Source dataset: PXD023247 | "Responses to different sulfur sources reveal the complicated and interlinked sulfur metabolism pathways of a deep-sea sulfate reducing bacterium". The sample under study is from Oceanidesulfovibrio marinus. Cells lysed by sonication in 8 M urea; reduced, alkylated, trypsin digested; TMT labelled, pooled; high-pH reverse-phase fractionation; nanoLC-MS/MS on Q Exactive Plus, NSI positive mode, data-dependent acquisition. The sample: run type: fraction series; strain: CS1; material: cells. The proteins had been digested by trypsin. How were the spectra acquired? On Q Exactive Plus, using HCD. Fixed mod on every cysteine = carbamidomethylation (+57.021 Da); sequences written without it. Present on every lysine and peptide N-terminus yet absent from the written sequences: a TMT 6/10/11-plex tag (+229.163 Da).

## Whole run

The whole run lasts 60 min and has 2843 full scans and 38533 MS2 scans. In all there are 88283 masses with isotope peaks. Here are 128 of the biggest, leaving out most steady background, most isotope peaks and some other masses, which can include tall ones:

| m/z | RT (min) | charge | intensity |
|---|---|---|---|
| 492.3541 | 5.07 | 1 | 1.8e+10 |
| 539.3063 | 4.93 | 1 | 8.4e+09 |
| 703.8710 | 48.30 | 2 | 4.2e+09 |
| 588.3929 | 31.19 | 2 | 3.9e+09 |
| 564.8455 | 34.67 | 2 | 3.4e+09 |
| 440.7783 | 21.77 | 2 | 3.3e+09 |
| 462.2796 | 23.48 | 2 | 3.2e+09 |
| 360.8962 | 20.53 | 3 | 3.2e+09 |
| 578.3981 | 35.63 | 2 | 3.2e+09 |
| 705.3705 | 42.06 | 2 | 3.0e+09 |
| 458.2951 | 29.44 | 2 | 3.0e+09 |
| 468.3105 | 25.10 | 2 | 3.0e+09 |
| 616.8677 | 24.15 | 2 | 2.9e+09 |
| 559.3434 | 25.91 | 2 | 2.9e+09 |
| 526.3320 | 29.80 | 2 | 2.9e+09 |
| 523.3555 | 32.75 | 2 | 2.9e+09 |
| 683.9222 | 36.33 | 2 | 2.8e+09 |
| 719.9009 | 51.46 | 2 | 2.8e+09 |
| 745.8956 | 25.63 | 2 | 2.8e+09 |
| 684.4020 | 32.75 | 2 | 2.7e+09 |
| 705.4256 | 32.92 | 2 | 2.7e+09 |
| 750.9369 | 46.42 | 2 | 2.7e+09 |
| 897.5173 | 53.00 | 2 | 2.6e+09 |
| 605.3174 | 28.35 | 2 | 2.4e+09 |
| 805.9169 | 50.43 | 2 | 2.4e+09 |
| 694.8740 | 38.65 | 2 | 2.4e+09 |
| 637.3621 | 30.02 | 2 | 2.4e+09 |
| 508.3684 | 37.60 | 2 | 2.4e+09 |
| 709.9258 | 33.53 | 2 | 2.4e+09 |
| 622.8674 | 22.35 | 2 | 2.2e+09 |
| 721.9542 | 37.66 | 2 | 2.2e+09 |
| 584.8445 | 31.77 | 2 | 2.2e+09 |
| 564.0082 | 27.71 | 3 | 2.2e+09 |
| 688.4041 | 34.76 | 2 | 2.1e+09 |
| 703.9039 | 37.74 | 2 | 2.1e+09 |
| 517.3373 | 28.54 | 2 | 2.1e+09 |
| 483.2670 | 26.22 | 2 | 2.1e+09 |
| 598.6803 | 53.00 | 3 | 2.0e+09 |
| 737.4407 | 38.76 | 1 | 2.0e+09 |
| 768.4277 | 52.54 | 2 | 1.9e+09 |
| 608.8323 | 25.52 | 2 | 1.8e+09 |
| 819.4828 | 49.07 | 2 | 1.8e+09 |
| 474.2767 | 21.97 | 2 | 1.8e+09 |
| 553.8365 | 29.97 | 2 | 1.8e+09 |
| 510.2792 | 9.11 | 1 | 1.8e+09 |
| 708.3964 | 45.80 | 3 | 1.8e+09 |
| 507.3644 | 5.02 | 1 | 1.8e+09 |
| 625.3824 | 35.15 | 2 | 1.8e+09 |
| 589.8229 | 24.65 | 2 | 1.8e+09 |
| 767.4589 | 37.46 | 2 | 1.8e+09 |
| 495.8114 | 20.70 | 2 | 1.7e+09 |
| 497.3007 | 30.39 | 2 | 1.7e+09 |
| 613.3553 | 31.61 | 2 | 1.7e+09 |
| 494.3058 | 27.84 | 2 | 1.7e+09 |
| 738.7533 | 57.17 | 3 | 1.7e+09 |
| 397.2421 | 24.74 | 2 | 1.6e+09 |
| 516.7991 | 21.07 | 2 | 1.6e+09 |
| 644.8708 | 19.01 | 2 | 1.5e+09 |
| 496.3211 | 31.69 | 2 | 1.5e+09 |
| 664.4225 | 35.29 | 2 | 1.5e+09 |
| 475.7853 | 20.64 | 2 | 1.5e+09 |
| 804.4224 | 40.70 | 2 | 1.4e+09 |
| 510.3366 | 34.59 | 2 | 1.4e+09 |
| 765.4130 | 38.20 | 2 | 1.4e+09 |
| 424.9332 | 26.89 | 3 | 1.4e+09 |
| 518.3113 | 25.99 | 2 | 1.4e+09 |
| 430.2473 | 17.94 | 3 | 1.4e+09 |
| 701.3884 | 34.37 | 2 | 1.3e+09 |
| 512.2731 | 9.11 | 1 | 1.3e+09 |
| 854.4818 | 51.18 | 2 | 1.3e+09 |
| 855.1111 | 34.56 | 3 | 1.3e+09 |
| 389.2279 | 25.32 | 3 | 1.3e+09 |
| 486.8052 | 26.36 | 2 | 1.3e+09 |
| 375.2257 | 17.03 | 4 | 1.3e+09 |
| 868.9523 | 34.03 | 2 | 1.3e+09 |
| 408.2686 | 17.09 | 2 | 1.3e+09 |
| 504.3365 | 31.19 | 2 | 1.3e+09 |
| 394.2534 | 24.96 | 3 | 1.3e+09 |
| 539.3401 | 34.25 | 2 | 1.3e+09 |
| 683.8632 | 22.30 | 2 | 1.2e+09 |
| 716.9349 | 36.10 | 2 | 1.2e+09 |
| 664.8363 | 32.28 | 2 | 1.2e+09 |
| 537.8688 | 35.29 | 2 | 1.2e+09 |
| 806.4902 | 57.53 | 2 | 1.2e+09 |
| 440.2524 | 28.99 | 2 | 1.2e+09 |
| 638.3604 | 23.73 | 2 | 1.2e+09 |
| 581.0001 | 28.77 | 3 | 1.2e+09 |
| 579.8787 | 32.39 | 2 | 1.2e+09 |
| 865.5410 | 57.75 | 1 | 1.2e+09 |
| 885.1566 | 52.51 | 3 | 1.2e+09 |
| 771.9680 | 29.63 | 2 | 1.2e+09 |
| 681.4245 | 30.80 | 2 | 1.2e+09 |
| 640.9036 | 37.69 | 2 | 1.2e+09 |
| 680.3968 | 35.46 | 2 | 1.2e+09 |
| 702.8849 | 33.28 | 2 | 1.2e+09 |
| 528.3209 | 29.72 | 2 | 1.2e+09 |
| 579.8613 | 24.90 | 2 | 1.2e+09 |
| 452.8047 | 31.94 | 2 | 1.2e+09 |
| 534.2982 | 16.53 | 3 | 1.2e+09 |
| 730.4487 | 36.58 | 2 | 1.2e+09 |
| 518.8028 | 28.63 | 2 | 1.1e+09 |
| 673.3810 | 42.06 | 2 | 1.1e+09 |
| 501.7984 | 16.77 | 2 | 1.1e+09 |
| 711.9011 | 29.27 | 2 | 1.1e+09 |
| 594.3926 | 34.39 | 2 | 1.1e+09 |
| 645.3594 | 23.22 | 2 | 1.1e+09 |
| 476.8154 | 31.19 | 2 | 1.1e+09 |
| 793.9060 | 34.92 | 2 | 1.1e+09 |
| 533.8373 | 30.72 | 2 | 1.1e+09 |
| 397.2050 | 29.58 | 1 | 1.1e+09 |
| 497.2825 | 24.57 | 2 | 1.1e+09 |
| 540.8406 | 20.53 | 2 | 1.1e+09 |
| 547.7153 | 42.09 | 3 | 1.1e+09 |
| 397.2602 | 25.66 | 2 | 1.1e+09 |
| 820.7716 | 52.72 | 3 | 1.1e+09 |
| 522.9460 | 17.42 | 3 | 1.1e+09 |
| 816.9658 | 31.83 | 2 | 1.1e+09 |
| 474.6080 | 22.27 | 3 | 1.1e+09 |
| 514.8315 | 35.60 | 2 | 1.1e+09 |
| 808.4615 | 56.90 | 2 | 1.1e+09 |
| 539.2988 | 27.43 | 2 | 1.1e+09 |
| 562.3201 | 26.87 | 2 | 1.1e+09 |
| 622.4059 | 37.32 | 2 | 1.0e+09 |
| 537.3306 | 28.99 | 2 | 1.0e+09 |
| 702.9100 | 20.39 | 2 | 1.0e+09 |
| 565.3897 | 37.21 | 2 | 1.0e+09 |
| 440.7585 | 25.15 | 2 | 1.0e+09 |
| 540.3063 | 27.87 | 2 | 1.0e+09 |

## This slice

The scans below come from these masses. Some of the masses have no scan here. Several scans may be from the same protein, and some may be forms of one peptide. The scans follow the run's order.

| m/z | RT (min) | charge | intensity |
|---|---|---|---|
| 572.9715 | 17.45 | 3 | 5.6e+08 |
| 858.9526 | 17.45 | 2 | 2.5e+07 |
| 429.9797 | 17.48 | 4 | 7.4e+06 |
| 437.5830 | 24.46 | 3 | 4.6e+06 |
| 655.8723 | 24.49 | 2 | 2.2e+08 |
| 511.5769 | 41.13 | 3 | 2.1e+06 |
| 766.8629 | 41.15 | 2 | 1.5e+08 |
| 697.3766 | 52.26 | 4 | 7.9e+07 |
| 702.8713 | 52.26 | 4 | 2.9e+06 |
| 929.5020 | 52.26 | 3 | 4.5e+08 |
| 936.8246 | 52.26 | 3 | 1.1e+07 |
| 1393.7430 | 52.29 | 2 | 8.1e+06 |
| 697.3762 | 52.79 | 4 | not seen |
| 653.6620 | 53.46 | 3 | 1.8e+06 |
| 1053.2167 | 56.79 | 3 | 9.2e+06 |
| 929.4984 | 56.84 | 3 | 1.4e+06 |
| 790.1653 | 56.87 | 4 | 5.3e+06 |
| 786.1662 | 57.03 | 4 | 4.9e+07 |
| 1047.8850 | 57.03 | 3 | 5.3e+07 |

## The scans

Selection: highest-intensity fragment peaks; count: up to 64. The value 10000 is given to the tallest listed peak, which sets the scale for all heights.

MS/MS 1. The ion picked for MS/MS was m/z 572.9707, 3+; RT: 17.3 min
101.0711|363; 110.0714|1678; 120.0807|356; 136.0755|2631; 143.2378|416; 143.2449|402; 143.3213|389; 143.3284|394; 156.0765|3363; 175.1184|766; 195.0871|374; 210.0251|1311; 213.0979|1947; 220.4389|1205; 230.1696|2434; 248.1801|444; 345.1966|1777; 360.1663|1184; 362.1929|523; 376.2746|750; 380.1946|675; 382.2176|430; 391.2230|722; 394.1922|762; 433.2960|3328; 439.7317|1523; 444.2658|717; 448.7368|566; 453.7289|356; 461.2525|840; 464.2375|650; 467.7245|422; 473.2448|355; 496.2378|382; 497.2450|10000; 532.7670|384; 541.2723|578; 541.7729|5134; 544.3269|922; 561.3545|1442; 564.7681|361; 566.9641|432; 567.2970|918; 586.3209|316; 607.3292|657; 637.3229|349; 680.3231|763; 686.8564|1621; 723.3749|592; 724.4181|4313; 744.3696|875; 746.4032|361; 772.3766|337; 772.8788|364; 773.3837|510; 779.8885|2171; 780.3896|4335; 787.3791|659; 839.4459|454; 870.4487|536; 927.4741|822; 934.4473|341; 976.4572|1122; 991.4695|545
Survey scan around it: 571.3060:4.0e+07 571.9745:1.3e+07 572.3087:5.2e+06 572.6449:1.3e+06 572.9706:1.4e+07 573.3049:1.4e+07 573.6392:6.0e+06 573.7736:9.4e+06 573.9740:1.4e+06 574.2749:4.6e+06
Interpreted peaks:
* 376.2746 = y1 +K
* 433.2960 = y2 +G
* 561.3545 = y3 +Q
* 724.4181 = y4 +Y
* 839.4459 = y5 +D
* 637.3229 = y8(2+) +YRD
* 686.8564 = y9(2+) +V
* 345.1966 = b1 +D
* 444.2658 = b2 +V
* 607.3292 = b3 +Y
* 382.2176 = b4(2+) +R
* 439.7317 = b5(2+) +D
* 497.2450 = b6(2+) +D
* 544.3269 = y3-NH3
* 746.4032 = b4-NH3
* 976.4572 = b6-NH3
* 566.9641 = precursor-H2O(3+)
* 567.2970 = precursor-NH3(3+)
* 101.0711 = imm. Q
* 136.0755 = imm. Y
* 230.1696 = tag ion
Candidate: DVYRDDYQGK - 0.99

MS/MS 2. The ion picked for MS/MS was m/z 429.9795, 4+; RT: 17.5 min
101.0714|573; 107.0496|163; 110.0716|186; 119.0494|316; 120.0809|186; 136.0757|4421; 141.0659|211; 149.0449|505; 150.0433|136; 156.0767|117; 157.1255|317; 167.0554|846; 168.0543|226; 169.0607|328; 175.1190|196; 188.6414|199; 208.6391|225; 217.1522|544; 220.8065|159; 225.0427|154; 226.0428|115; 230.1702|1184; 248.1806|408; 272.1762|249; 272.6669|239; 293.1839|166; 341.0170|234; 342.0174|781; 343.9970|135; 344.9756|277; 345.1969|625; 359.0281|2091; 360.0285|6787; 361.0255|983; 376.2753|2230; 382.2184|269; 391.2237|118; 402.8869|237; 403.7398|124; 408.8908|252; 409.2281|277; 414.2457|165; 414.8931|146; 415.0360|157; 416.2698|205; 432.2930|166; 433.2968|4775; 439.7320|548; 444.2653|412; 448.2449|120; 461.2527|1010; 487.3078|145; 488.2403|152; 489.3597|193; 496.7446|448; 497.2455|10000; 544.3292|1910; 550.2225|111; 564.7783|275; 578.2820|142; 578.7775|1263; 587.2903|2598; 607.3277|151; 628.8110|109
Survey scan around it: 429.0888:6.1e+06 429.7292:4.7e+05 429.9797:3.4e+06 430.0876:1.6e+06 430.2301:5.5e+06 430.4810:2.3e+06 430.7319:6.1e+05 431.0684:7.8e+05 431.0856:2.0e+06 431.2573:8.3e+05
The same neutral mass as scan 1, in a different charge state and at about the same time. Shared peaks include that scan's b1, b2, b3, b4(2+), b5(2+), b6(2+), y1 and y2.
Interpreted peaks:
* 376.2753 = y1 +K
* 188.6414 = y1(2+)
* 433.2968 = y2 +G
* 217.1522 = y2(2+)
* 345.1969 = b1 +D
* 444.2653 = b2 +V
* 607.3277 = b3 +Y
* 382.2184 = b4(2+) +R
* 439.7320 = b5(2+) +D
* 497.2455 = b6(2+) +D
* 578.7775 = b7(2+) +Y
* 208.6391 = y2-NH3(2+)
* 544.3292 = y3-NH3
* 272.6669 = y3-NH3(2+)
* 628.8110 = y8-NH3(2+)
* 488.2403 = b6-H2O(2+)
* 416.2698 = a2
* 550.2225 = int YRDD
* 101.0714 = imm. Q
* 136.0757 = imm. Y
* 230.1702 = tag ion
Candidate: DVYRDDYQGK - 0.99

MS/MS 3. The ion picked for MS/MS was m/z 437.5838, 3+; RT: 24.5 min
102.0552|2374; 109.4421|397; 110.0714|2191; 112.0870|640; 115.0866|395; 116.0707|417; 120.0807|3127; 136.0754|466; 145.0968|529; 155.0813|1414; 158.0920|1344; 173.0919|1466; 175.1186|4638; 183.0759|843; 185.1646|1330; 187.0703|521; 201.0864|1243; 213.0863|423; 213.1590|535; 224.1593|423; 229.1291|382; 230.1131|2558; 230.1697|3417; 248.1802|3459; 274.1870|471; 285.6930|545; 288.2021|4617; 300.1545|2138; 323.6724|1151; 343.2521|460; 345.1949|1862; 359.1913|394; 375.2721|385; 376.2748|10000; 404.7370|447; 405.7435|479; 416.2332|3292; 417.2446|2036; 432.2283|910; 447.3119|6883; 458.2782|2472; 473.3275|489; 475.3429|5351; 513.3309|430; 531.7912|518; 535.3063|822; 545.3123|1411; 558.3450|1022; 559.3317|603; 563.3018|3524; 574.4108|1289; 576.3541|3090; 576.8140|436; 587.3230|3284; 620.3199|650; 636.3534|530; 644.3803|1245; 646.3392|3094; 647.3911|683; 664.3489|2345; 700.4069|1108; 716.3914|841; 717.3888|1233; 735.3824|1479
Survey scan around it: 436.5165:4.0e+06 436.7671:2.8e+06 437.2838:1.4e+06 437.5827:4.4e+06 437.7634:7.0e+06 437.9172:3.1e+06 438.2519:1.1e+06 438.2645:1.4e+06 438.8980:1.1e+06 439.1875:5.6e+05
Interpreted peaks:
* 376.2748 = y1 +K
* 447.3119 = y2 +A
* 224.1593 = y2(2+)
* 576.3541 = y3 +E
* 647.3911 = y4 +A
* 345.1949 = b1 +D
* 416.2332 = b2 +A
* 563.3018 = b3 +F
* 664.3489 = b4 +T
* 735.3824 = b5 +A
* 558.3450 = y3-H2O
* 559.3317 = y3-NH3
* 646.3392 = b4-H2O
* 535.3063 = a3
* 636.3534 = a4
* 145.0968 = int TA-CO
* 155.0813 = int TA-H2O
* 173.0919 = int TA
* 183.0759 = int AE-H2O
* 201.0864 = int AE
* 102.0552 = imm. E
* 120.0807 = imm. F
* 230.1697 = tag ion
Candidate: DAFTAEAK - 0.99

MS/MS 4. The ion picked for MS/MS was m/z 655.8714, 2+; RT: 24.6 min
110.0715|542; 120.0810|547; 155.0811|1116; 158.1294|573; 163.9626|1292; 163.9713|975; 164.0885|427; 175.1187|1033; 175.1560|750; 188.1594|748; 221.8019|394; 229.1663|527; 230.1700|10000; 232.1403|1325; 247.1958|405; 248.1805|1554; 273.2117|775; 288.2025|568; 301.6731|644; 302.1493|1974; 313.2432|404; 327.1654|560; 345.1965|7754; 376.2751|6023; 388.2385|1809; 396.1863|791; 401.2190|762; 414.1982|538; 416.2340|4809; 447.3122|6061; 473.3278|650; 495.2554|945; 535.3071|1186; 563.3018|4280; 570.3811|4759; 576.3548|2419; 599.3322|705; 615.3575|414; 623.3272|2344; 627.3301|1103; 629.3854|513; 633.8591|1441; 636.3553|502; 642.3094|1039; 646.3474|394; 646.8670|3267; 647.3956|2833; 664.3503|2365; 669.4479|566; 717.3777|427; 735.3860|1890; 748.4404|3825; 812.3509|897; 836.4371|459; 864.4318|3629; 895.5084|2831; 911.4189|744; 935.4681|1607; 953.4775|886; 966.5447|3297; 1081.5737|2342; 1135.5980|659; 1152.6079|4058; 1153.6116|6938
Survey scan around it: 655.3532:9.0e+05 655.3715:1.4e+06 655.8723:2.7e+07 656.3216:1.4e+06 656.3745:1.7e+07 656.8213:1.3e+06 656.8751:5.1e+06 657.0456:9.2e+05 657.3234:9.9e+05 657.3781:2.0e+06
The same neutral mass as scan 3, at another charge and at about the same time. The peaks in common include that scan's b2, b3, b4, b5, y1, y2, y3 and y4.
Interpreted peaks:
* 376.2751 = y1 +K
* 447.3122 = y2 +A
* 576.3548 = y3 +E
* 647.3956 = y4 +A
* 748.4404 = y5 +T
* 895.5084 = y6 +F
* 966.5447 = y7 +A
* 345.1965 = b1 +D
* 416.2340 = b2 +A
* 563.3018 = b3 +F
* 664.3503 = b4 +T
* 735.3860 = b5 +A
* 864.4318 = b6 +E
* 935.4681 = b7 +A
* 629.3854 = y4-H2O
* 717.3777 = b5-H2O
* 388.2385 = a2
* 535.3071 = a3
* 636.3553 = a4
* 836.4371 = a6
* 646.8670 = precursor-H2O(2+)
* 120.0810 = imm. F
* 230.1700 = tag ion
Candidate: DAFTAEAK - 0.99

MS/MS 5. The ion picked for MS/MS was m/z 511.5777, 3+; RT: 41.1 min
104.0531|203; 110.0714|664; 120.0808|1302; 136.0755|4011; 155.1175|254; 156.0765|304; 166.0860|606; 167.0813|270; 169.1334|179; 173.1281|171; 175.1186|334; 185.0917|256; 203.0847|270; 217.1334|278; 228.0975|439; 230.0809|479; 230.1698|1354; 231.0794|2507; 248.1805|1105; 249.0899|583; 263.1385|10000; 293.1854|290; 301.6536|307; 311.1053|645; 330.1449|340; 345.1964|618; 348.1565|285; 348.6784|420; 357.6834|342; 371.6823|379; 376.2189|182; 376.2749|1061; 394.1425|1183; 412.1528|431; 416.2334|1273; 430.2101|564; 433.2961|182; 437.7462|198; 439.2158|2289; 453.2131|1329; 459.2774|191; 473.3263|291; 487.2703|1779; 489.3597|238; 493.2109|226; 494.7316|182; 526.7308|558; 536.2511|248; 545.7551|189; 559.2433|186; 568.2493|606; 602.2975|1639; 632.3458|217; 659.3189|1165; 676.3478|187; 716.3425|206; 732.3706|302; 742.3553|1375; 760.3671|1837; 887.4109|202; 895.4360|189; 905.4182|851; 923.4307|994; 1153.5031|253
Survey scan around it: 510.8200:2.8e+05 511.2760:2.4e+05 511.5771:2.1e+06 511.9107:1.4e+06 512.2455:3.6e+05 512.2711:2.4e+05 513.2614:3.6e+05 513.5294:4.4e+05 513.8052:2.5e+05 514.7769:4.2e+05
Interpreted peaks:
* 166.0860 = y1 +F
* 263.1385 = y2 +P
* 345.1964 = b1 +D
* 416.2334 = b2 +A
* 487.2703 = b3 +A
* 602.2975 = b4 +D
* 659.3189 = b5 +G
* 760.3671 = b6 +T
* 923.4307 = b7 +Y
* 742.3553 = b6-H2O
* 905.4182 = b7-H2O
* 1153.5031 = b9-H2O
* 459.2774 = a3
* 732.3706 = a6
* 895.4360 = a7
* 231.0794 = int M(ox)T-H2O
* 249.0899 = int M(ox)T
* 311.1053 = int YM(ox)
* 330.1449 = int M(ox)TV-H2O
* 348.1565 = int M(ox)TV
* 394.1425 = int TYM(ox)-H2O
* 412.1528 = int TYM(ox)
* 104.0531 = imm. M
* 120.0808 = imm. F
* 136.0755 = imm. Y
* 230.1698 = tag ion
Candidate: DAADGTYM(ox)TVPF - 0.99

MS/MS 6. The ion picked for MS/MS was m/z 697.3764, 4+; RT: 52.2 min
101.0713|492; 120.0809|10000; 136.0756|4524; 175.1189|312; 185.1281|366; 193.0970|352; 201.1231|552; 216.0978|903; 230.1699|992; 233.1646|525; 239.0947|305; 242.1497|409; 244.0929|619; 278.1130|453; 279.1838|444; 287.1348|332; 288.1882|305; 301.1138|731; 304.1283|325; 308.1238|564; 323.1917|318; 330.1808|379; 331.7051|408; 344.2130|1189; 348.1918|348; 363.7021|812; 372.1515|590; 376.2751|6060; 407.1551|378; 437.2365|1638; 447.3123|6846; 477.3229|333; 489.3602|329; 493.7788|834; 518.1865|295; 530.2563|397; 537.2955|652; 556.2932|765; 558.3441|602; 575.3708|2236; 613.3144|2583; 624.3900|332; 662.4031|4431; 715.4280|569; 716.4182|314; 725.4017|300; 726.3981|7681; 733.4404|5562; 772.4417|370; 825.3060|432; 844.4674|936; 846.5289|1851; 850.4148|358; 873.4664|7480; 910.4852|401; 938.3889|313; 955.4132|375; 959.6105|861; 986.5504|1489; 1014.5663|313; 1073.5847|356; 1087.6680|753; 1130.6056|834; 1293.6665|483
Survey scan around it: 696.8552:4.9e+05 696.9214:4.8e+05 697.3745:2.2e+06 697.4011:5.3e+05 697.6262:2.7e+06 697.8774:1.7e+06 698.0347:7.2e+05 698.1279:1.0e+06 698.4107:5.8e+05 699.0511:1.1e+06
Interpreted peaks:
* 376.2751 = y1 +K
* 447.3123 = y2 +A
* 575.3708 = y3 +Q
* 288.1882 = y3(2+)
* 662.4031 = y4 +S
* 331.7051 = y4(2+)
* 733.4404 = y5 +A
* 846.5289 = y6 +I
* 959.6105 = y7 +L
* 1087.6680 = y9 +GA
* 344.2130 = b1 +N
* 556.2932 = b3 +PD
* 613.3144 = b4 +G
* 726.3981 = b5 +L
* 873.4664 = b6 +F
* 986.5504 = b7 +I
* 1073.5847 = b8 +S
* 1130.6056 = b9 +G
* 1293.6665 = b10 +Y
* 558.3441 = y3-NH3
* 323.1917 = y4-NH3(2+)
* 715.4280 = y5-H2O
* 716.4182 = y5-NH3
* 185.1281 = int AL
* 201.1231 = int IS
* 216.0978 = int SQ
* 242.1497 = int GAL
* 244.0929 = int NE
* 278.1130 = int YN
* 287.1348 = int ASQ
* 301.1138 = int NEG
* 308.1238 = int SGY
* 330.1808 = int FIS-H2O
* 348.1918 = int FIS
* 372.1515 = int NEGA
* 407.1551 = int YNE
* 101.0713 = imm. Q
* 120.0809 = imm. F
* 136.0756 = imm. Y
* 230.1699 = tag ion
Candidate: NPDGLFISGYYNEGALIASQAK - 0.99

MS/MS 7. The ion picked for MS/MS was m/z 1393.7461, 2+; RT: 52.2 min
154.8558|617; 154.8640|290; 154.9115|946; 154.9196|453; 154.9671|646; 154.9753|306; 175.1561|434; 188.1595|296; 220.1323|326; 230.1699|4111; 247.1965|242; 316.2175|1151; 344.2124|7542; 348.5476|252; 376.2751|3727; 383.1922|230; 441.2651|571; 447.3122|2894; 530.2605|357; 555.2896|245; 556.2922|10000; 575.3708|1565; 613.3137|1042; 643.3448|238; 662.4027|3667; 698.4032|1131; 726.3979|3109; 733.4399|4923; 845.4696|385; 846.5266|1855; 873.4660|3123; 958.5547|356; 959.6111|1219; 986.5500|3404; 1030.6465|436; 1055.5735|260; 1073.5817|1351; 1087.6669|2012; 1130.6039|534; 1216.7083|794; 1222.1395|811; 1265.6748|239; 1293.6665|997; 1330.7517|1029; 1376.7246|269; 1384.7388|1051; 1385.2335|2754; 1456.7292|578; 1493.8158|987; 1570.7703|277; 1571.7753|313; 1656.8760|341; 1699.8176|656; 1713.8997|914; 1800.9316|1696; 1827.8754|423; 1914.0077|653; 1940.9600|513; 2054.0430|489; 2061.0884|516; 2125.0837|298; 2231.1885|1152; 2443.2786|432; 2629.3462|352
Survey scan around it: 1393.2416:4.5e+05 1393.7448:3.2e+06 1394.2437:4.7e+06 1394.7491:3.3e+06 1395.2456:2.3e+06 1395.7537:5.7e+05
The same neutral mass as scan 6, at another charge and at about the same time. The peaks in common include that scan's y1, y2, y3, y4, y5, y6, y7 and y9.
Interpreted peaks:
* 376.2751 = y1 +K
* 447.3122 = y2 +A
* 575.3708 = y3 +Q
* 662.4027 = y4 +S
* 733.4399 = y5 +A
* 846.5266 = y6 +I
* 959.6111 = y7 +L
* 1030.6465 = y8 +A
* 1087.6669 = y9 +G
* 1216.7083 = y10 +E
* 1330.7517 = y11 +N
* 1493.8158 = y12 +Y
* 1656.8760 = y13 +Y
* 1713.8997 = y14 +G
* 1800.9316 = y15 +S
* 1914.0077 = y16 +I
* 2061.0884 = y17 +F
* 2231.1885 = y19 +GL
* 2443.2786 = y21 +PD
* 1222.1395 = y21(2+)
* 344.2124 = b1 +N
* 441.2651 = b2 +P
* 556.2922 = b3 +D
* 613.3137 = b4 +G
* 726.3979 = b5 +L
* 873.4660 = b6 +F
* 986.5500 = b7 +I
* 1073.5817 = b8 +S
* 1130.6039 = b9 +G
* 1293.6665 = b10 +Y
* 1456.7292 = b11 +Y
* 1570.7703 = b12 +N
* 1699.8176 = b13 +E
* 1827.8754 = b15 +GA
* 1940.9600 = b16 +L
* 2054.0430 = b17 +I
* 2125.0837 = b18 +A
* 1055.5735 = b8-H2O
* 316.2175 = a1
* 698.4032 = a5
* 845.4696 = a6
* 958.5547 = a7
* 1265.6748 = a10
* 1384.7388 = precursor-H2O(2+)
* 1385.2335 = precursor-NH3(2+)
* 383.1922 = int PDGL
* 530.2605 = int PDGLF
* 643.3448 = int PDGLFI
* 230.1699 = tag ion
* 1571.7753 = b12 iso1
Candidate: NPDGLFISGYYNEGALIASQAK - 0.99

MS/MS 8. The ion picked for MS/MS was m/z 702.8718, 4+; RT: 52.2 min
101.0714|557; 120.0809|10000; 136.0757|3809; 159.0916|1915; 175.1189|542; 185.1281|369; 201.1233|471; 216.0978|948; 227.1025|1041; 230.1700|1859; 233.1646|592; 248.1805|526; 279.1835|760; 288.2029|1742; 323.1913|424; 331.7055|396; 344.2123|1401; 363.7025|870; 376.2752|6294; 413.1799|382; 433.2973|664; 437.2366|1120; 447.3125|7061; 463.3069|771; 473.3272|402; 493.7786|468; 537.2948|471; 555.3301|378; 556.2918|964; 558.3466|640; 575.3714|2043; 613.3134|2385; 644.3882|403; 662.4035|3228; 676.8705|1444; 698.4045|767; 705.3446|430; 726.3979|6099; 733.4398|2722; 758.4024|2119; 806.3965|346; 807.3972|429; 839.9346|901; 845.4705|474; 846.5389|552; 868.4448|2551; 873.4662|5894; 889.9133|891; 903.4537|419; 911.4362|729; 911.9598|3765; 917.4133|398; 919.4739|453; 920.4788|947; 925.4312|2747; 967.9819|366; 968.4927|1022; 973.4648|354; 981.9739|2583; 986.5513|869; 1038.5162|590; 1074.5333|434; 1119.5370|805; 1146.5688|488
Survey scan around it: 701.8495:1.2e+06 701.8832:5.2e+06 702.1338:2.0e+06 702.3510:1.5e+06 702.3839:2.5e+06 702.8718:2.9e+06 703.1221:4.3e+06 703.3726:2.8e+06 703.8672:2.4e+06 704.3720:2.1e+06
Against scan 7, this peptide measures about 21.98 Da heavier. The peaks in common include scan 7's b5, b6, b7, y1, y2, y3, y4 and y5.
Interpreted peaks:
* 376.2752 = y1 +K
* 447.3125 = y2 +A
* 575.3714 = y3 +Q
* 662.4035 = y4 +S
* 331.7055 = y4(2+)
* 733.4398 = y5 +A
* 676.8705 = y11(2+)
* 758.4024 = y12(2+) +Y
* 839.9346 = y13(2+) +Y
* 868.4448 = y14(2+) +G
* 911.9598 = y15(2+) +S
* 344.2123 = b1 +N
* 556.2918 = b3 +PD
* 613.3134 = b4 +G
* 726.3979 = b5 +L
* 873.4662 = b6 +F
* 986.5513 = b7 +I
* 558.3466 = y3-NH3
* 644.3882 = y4-H2O
* 323.1913 = y4-NH3(2+)
* 903.4537 = y15-NH3(2+)
* 698.4045 = a5
* 845.4705 = a6
* 185.1281 = int AL
* 201.1233 = int IS
* 216.0978 = int SQ
* 101.0714 = imm. Q
* 120.0809 = imm. F
* 136.0757 = imm. Y
* 230.1700 = tag ion
Candidate: NPDGLFISGYYNEGALIASQAK with a sodium ion in place of a proton (+21.982 Da); the site is not settled - 0.90

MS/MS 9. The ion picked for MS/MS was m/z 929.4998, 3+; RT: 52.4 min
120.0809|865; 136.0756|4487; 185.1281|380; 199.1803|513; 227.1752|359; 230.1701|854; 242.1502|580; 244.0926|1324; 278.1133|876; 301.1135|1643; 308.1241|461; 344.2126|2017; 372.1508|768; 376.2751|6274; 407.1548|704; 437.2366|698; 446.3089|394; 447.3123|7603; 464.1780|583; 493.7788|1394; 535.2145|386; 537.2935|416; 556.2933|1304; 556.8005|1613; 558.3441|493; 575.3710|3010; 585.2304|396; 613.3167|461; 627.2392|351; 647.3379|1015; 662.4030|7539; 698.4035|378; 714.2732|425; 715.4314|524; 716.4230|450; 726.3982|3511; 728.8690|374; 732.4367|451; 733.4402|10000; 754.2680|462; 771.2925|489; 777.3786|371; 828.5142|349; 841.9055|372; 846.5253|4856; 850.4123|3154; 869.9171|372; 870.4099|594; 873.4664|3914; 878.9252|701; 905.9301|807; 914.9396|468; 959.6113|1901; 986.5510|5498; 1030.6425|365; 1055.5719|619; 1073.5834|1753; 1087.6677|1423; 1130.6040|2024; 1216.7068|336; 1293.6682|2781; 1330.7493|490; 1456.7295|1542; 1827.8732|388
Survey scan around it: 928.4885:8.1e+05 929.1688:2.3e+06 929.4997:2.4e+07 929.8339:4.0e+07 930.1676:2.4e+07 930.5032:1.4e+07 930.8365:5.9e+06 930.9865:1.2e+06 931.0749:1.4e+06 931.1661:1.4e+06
Same neutral mass as scan 7, at another charge and at about the same time. Shared peaks include scan 7's y4, y5, y6, y7, y8, y9, y10 and y11.
Interpreted peaks:
* 376.2751 = y1 +K
* 447.3123 = y2 +A
* 575.3710 = y3 +Q
* 662.4030 = y4 +S
* 733.4402 = y5 +A
* 846.5253 = y6 +I
* 959.6113 = y7 +L
* 1030.6425 = y8 +A
* 1087.6677 = y9 +G
* 1216.7068 = y10 +E
* 1330.7493 = y11 +N
* 344.2126 = b1 +N
* 556.2933 = b3 +PD
* 613.3167 = b4 +G
* 726.3982 = b5 +L
* 873.4664 = b6 +F
* 986.5510 = b7 +I
* 1073.5834 = b8 +S
* 1130.6040 = b9 +G
* 1293.6682 = b10 +Y
* 1456.7295 = b11 +Y
* 1827.8732 = b15
* 558.3441 = y3-NH3
* 715.4314 = y5-H2O
* 828.5142 = y6-H2O
* 1055.5719 = b8-H2O
* 698.4035 = a5
* 185.1281 = int AL
* 199.1803 = int LI-CO
* 227.1752 = int LI
* 242.1502 = int GAL
* 244.0926 = int NE
* 278.1133 = int YN
* 301.1135 = int NEG
* 308.1241 = int SGY
* 372.1508 = int NEGA
* 407.1548 = int YNE
* 464.1780 = int YNEG
* 120.0809 = imm. F
* 136.0756 = imm. Y
* 230.1701 = tag ion
Candidate: NPDGLFISGYYNEGALIASQAK - 0.99

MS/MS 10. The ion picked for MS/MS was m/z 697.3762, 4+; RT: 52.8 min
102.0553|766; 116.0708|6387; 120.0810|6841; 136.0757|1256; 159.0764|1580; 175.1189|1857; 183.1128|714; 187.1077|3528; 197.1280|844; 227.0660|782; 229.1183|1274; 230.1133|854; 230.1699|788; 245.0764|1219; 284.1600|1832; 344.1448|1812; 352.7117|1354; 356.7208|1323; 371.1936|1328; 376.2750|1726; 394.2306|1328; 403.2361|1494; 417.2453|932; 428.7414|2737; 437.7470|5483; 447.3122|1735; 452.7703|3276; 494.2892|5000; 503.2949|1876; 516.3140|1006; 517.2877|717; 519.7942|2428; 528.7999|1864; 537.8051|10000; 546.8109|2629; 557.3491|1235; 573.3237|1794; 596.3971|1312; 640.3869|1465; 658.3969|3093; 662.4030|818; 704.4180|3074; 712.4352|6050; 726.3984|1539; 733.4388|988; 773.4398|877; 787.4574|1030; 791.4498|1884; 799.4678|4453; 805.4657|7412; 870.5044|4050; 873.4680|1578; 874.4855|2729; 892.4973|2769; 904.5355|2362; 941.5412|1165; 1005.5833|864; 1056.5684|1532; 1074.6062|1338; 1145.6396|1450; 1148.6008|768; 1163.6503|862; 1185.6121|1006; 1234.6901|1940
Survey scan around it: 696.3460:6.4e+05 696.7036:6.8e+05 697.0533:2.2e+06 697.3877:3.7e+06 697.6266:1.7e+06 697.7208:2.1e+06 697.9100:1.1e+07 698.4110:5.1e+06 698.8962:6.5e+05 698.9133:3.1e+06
The same precursor as scan 6. Recurring here: scan 6's b5, b6, y1, y2, y4 and y5.
Interpreted peaks:
* 376.2750 = y1 +K
* 447.3122 = y2 +A
* 662.4030 = y4 +SQ
* 733.4388 = y5 +A
* 726.3984 = b5
* 873.4680 = b6 +F
* 102.0553 = imm. E
* 120.0810 = imm. F
* 136.0757 = imm. Y
* 230.1699 = tag ion
Candidate: NPDGLFISGYYNEGALIASQAK - 0.90

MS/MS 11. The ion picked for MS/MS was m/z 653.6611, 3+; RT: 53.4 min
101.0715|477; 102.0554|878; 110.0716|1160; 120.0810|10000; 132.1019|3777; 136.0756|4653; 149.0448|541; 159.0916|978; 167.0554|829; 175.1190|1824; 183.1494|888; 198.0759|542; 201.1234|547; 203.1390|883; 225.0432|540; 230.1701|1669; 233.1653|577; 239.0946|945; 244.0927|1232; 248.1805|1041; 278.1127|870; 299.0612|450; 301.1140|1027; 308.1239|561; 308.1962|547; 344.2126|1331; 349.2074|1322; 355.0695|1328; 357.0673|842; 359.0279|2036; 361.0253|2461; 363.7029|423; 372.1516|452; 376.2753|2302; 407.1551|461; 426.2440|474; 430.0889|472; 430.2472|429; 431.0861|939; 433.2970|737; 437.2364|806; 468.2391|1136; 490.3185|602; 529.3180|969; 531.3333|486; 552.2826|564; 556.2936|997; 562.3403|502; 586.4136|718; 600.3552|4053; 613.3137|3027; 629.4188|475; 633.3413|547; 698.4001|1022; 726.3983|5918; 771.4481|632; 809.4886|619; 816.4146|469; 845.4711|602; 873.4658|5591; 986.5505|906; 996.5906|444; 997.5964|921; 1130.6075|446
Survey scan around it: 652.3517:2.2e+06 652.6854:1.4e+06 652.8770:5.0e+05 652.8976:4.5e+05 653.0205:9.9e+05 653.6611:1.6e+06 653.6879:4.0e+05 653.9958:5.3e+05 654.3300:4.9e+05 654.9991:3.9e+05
Against scan 6, the neutral mass is about 827.52 Da lighter. Recurring here: that scan's b1, b3, b4, b5, b6, b7 and b9.
Interpreted peaks:
* 132.1019 = y1 +L
* 203.1390 = y2 +A
* 344.2126 = b1 +N
* 556.2936 = b3 +PD
* 613.3137 = b4 +G
* 726.3983 = b5 +L
* 873.4658 = b6 +F
* 986.5505 = b7 +I
* 1130.6075 = b9 +SG
* 698.4001 = a5
* 845.4711 = a6
* 201.1234 = int IS
* 244.0927 = int NE
* 278.1127 = int YN
* 301.1140 = int NEG
* 308.1239 = int SGY
* 372.1516 = int NEGA
* 407.1551 = int YNE
* 102.0554 = imm. E
* 120.0810 = imm. F
* 136.0756 = imm. Y
* 230.1701 = tag ion
Candidate: NPDGLFISGYYNEGAL - 0.99

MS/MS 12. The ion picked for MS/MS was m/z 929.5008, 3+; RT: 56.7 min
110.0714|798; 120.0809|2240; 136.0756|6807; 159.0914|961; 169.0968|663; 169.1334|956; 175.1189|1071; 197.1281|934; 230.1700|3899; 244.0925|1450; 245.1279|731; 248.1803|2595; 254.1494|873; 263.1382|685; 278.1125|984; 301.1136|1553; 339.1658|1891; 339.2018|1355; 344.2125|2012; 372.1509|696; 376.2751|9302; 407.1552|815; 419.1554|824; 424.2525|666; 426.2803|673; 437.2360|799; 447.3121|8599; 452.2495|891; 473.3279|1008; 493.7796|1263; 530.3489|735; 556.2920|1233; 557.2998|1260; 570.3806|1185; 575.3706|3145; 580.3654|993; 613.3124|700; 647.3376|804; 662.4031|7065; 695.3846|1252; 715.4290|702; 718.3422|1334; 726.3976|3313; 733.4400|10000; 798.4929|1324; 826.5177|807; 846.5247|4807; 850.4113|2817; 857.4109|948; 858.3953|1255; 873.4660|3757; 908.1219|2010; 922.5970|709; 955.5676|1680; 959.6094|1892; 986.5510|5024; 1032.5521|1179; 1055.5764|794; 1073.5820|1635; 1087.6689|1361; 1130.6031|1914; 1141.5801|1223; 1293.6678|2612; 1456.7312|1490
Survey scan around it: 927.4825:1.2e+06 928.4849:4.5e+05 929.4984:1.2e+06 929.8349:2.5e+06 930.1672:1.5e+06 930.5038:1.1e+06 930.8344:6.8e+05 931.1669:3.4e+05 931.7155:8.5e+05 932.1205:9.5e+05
The same neutral mass as scan 7, at another charge, but 4 min later. Recurring here: scan 7's y1, y2, y3, y4, y5, y6, y7 and y9.
Interpreted peaks:
* 376.2751 = y1 +K
* 447.3121 = y2 +A
* 575.3706 = y3 +Q
* 662.4031 = y4 +S
* 733.4400 = y5 +A
* 846.5247 = y6 +I
* 959.6094 = y7 +L
* 1087.6689 = y9 +GA
* 344.2125 = b1 +N
* 556.2920 = b3 +PD
* 613.3124 = b4 +G
* 726.3976 = b5 +L
* 873.4660 = b6 +F
* 986.5510 = b7 +I
* 1073.5820 = b8 +S
* 1130.6031 = b9 +G
* 1293.6678 = b10 +Y
* 1456.7312 = b11 +Y
* 715.4290 = y5-H2O
* 1055.5764 = b8-H2O
* 244.0925 = int NE
* 278.1125 = int YN
* 301.1136 = int NEG
* 372.1509 = int NEGA
* 407.1552 = int YNE
* 120.0809 = imm. F
* 136.0756 = imm. Y
* 230.1700 = tag ion
Candidate: NPDGLFISGYYNEGALIASQAK - 0.99

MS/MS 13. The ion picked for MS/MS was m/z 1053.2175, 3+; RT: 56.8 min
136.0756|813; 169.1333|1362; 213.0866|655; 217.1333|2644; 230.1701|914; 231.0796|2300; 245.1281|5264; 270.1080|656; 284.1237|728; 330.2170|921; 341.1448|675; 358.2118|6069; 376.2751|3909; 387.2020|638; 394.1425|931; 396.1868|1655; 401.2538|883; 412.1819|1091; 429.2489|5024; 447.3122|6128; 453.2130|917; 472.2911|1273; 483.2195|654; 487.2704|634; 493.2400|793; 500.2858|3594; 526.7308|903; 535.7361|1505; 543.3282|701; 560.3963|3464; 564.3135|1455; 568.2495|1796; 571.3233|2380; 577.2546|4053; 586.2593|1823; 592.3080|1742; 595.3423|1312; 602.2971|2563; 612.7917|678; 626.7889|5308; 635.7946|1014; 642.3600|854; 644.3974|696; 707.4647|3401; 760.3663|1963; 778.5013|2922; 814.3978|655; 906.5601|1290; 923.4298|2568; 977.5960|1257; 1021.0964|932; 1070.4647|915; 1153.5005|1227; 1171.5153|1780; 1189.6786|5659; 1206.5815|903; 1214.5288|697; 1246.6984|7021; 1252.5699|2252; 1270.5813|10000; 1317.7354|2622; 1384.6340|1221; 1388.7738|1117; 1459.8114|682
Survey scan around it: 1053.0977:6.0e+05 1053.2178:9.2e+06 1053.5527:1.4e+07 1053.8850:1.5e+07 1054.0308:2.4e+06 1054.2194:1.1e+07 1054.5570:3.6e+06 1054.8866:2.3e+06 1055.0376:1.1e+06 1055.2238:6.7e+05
Against scan 5, the neutral mass is about 1624.92 Da heavier. Shared peaks include scan 5's b3, b4, b6 and b7.
Interpreted peaks:
* 376.2751 = y1 +K
* 447.3122 = y2 +A
* 560.3963 = y3 +I
* 707.4647 = y4 +F
* 778.5013 = y5 +A
* 906.5601 = y6 +Q
* 977.5960 = y7 +A
* 1189.6786 = y9 +PD
* 595.3423 = y9(2+)
* 1246.6984 = y10 +G
* 1317.7354 = y11 +A
* 1388.7738 = y12 +A
* 1459.8114 = y13 +A
* 487.2704 = b3 +DAA
* 602.2971 = b4 +D
* 760.3663 = b6 +GT
* 923.4298 = b7 +Y
* 1070.4647 = b8 +M(ox)
* 1171.5153 = b9 +T
* 1270.5813 = b10 +V
* 1153.5005 = b9-H2O
* 1206.5815 = b10-CH4SO
* 1252.5699 = b10-H2O
* 213.0866 = int PD
* 217.1333 = int PF-CO
* 245.1281 = int PF
* 270.1080 = int GPD
* 284.1237 = int PDA
* 341.1448 = int AGPD
* 358.2118 = int PFL
* 412.1819 = int PDAQ
* 429.2489 = int PFLA
* 483.2195 = int PDAQA
* 500.2858 = int PFLAA
* 571.3233 = int PFLAAA
* 136.0756 = imm. Y
* 230.1701 = tag ion
Candidate: DAADGTYM(ox)TVPFLAAAAGPDAQAFIAK - 0.99

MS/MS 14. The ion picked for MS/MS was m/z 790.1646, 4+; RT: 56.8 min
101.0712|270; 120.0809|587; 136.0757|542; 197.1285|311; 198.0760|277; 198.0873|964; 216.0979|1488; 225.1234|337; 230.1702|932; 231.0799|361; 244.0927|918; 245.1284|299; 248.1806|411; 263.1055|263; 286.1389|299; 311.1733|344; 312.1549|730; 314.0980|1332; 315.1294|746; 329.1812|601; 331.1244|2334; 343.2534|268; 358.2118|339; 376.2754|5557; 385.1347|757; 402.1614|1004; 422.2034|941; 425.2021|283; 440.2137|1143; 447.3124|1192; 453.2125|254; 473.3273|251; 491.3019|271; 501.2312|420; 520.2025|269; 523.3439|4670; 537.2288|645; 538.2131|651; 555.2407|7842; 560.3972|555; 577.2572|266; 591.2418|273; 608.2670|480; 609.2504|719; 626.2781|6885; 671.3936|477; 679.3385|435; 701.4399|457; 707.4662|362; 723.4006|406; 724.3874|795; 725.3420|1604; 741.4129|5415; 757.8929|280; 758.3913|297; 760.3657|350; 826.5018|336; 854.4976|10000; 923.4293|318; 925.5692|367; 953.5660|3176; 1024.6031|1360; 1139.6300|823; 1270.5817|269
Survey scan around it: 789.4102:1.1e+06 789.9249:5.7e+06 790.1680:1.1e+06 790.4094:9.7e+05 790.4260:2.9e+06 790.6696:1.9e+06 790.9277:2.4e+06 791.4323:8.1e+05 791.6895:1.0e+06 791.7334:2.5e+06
The same neutral mass as scan 13, in a different charge state and at about the same time. The peaks in common include that scan's b6, b7, b10, y1, y2, y3 and y4.
Interpreted peaks:
* 376.2754 = y1 +K
* 447.3124 = y2 +A
* 560.3972 = y3 +I
* 707.4662 = y4 +F
* 760.3657 = b6
* 923.4293 = b7 +Y
* 1270.5817 = b10 +M(ox)TV
* 101.0712 = imm. Q
* 120.0809 = imm. F
* 136.0757 = imm. Y
* 230.1702 = tag ion
Candidate: DAADGTYM(ox)TVPFLAAAAGPDAQAFIAK - 0.90

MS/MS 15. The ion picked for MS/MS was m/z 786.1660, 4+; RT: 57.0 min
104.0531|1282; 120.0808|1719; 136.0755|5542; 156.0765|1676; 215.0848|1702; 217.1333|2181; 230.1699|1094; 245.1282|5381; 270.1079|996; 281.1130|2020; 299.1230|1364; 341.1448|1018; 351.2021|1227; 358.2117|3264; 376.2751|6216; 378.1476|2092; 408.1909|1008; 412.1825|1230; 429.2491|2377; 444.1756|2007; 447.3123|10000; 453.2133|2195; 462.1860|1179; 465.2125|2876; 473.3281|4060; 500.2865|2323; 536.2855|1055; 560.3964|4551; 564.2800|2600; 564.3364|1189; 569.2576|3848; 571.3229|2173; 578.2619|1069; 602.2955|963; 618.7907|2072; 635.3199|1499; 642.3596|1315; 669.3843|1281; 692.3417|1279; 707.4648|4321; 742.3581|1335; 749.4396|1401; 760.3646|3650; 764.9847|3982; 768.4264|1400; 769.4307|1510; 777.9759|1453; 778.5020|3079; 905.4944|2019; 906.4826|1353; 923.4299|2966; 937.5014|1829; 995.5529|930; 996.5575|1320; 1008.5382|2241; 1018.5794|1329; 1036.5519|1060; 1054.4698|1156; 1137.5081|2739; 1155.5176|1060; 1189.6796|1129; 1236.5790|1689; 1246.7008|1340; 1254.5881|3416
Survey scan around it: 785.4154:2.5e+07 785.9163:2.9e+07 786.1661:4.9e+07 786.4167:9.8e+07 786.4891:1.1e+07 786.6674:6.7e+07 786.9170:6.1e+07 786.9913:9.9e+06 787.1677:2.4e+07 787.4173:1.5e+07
Relative to scan 14, the neutral mass is about 15.99 Da lighter. Recurring here: scan 14's b6, b7, y1, y2, y3 and y4. Moved by the same mass: that scan's b10 to 1254.5881.
Interpreted peaks:
* 376.2751 = y1 +K
* 447.3123 = y2 +A
* 560.3964 = y3 +I
* 707.4648 = y4 +F
* 778.5020 = y5 +A
* 1189.6796 = y9
* 1246.7008 = y10 +G
* 602.2955 = b4
* 760.3646 = b6 +GT
* 923.4299 = b7 +Y
* 1054.4698 = b8 +M
* 1155.5176 = b9 +T
* 1254.5881 = b10 +V
* 742.3581 = b6-H2O
* 1137.5081 = b9-H2O
* 1236.5790 = b10-H2O
* 217.1333 = int PF-CO
* 245.1282 = int PF
* 270.1079 = int GPD
* 341.1448 = int AGPD
* 358.2117 = int PFL
* 412.1825 = int PDAQ
* 429.2491 = int PFLA
* 500.2865 = int PFLAA
* 571.3229 = int PFLAAA
* 104.0531 = imm. M
* 120.0808 = imm. F
* 136.0755 = imm. Y
* 230.1699 = tag ion
Candidate: DAADGTYMTVPFLAAAAGPDAQAFIAK - 0.99

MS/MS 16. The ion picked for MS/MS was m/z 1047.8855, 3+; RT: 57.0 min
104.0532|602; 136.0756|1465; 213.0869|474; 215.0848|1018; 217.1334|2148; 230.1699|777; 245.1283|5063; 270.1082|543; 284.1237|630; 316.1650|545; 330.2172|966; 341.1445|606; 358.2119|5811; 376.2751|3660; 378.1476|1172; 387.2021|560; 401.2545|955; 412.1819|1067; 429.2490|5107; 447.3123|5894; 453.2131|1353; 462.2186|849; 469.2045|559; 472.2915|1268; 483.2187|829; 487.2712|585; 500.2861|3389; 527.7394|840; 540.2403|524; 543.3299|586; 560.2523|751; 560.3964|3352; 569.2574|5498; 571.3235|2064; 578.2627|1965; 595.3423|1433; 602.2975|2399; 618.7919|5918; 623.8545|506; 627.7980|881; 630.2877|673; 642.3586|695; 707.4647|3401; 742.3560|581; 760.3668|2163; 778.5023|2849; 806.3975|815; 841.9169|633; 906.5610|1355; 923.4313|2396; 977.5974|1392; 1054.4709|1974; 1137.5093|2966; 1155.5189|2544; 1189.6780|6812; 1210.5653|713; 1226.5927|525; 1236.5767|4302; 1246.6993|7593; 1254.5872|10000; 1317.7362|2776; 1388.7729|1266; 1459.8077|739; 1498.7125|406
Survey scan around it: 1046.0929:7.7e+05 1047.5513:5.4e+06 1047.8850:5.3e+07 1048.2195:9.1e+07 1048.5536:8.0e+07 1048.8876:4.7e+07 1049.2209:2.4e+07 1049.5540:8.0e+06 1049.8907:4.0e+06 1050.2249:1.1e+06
Same neutral mass as scan 15, in a different charge state and at about the same time. Recurring here: scan 15's b10, y1, y2, y3, y4, y5, y9 and y10.
Interpreted peaks:
* 376.2751 = y1 +K
* 447.3123 = y2 +A
* 560.3964 = y3 +I
* 707.4647 = y4 +F
* 778.5023 = y5 +A
* 906.5610 = y6 +Q
* 977.5974 = y7 +A
* 1189.6780 = y9 +PD
* 595.3423 = y9(2+)
* 1246.6993 = y10 +G
* 623.8545 = y10(2+)
* 1317.7362 = y11 +A
* 1388.7729 = y12 +A
* 1459.8077 = y13 +A
* 487.2712 = b3 +DAA
* 602.2975 = b4 +D
* 760.3668 = b6 +GT
* 923.4313 = b7 +Y
* 1054.4709 = b8 +M
* 1155.5189 = b9 +T
* 1254.5872 = b10 +V
* 1498.7125 = b12 +PF
* 742.3560 = b6-H2O
* 1137.5093 = b9-H2O
* 1236.5767 = b10-H2O
* 1226.5927 = a10
* 213.0869 = int PD
* 217.1334 = int PF-CO
* 245.1283 = int PF
* 270.1082 = int GPD
* 284.1237 = int PDA
* 341.1445 = int AGPD
* 358.2119 = int PFL
* 412.1819 = int PDAQ
* 429.2490 = int PFLA
* 483.2187 = int PDAQA
* 500.2861 = int PFLAA
* 571.3235 = int PFLAAA
* 630.2877 = int PDAQAF
* 104.0532 = imm. M
* 136.0756 = imm. Y
* 230.1699 = tag ion
Candidate: DAADGTYMTVPFLAAAAGPDAQAFIAK - 0.99

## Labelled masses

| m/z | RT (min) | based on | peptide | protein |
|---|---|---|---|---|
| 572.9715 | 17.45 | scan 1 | DVYRDDYQGK | Branched-chain amino acid ABC transporter substrate-binding protein (A0ABX6NFS6) |
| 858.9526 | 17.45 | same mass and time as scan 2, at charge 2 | DVYRDDYQGK | Branched-chain amino acid ABC transporter substrate-binding protein (A0ABX6NFS6) |
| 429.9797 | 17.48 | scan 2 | DVYRDDYQGK | Branched-chain amino acid ABC transporter substrate-binding protein (A0ABX6NFS6) |
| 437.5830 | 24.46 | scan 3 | DAFTAEAK | Branched-chain amino acid ABC transporter substrate-binding protein (A0ABX6NFS6) |
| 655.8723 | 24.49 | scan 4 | DAFTAEAK | Branched-chain amino acid ABC transporter substrate-binding protein (A0ABX6NFS6) |
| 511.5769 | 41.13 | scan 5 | DAADGTYM(ox)TVPF | Branched-chain amino acid ABC transporter substrate-binding protein (A0ABX6NFS6) |
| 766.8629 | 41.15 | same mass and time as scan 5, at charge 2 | DAADGTYM(ox)TVPF | Branched-chain amino acid ABC transporter substrate-binding protein (A0ABX6NFS6) |
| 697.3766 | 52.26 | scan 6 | NPDGLFISGYYNEGALIASQAK | Branched-chain amino acid ABC transporter substrate-binding protein (A0ABX6NFS6) |
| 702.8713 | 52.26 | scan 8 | NPDGLFISGYYNEGALIASQAK with a sodium ion in place of a proton (+21.982 Da) (unlocalised) | Branched-chain amino acid ABC transporter substrate-binding protein (A0ABX6NFS6) |
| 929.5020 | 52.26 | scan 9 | NPDGLFISGYYNEGALIASQAK | Branched-chain amino acid ABC transporter substrate-binding protein (A0ABX6NFS6) |
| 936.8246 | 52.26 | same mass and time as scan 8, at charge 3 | NPDGLFISGYYNEGALIASQAK with a sodium ion in place of a proton (+21.982 Da); the site is not settled | Branched-chain amino acid ABC transporter substrate-binding protein (A0ABX6NFS6) |
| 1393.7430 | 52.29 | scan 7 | NPDGLFISGYYNEGALIASQAK | Branched-chain amino acid ABC transporter substrate-binding protein (A0ABX6NFS6) |
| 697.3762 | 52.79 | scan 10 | NPDGLFISGYYNEGALIASQAK | Branched-chain amino acid ABC transporter substrate-binding protein (A0ABX6NFS6) |
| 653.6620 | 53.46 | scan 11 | NPDGLFISGYYNEGAL | Branched-chain amino acid ABC transporter substrate-binding protein (A0ABX6NFS6) |
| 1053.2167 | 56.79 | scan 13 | DAADGTYM(ox)TVPFLAAAAGPDAQAFIAK | Branched-chain amino acid ABC transporter substrate-binding protein (A0ABX6NFS6) |
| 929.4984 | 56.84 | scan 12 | NPDGLFISGYYNEGALIASQAK | Branched-chain amino acid ABC transporter substrate-binding protein (A0ABX6NFS6) |
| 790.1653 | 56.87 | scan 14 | DAADGTYM(ox)TVPFLAAAAGPDAQAFIAK | Branched-chain amino acid ABC transporter substrate-binding protein (A0ABX6NFS6) |
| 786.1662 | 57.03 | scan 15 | DAADGTYMTVPFLAAAAGPDAQAFIAK | Branched-chain amino acid ABC transporter substrate-binding protein (A0ABX6NFS6) |
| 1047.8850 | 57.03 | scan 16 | DAADGTYMTVPFLAAAAGPDAQAFIAK | Branched-chain amino acid ABC transporter substrate-binding protein (A0ABX6NFS6) |

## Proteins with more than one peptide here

- Scans 1, 2, 3, 4, 5, 6, 7, 8, 9, 10, 11, 12, 13, 14, 15 and 16: 6 peptides of Branched-chain amino acid ABC transporter substrate-binding protein (E8L03_05720, A0ABX6NFS6). These scans cover residues 147-156, 186-193, 223-244 and 269-295 of its 383 residues.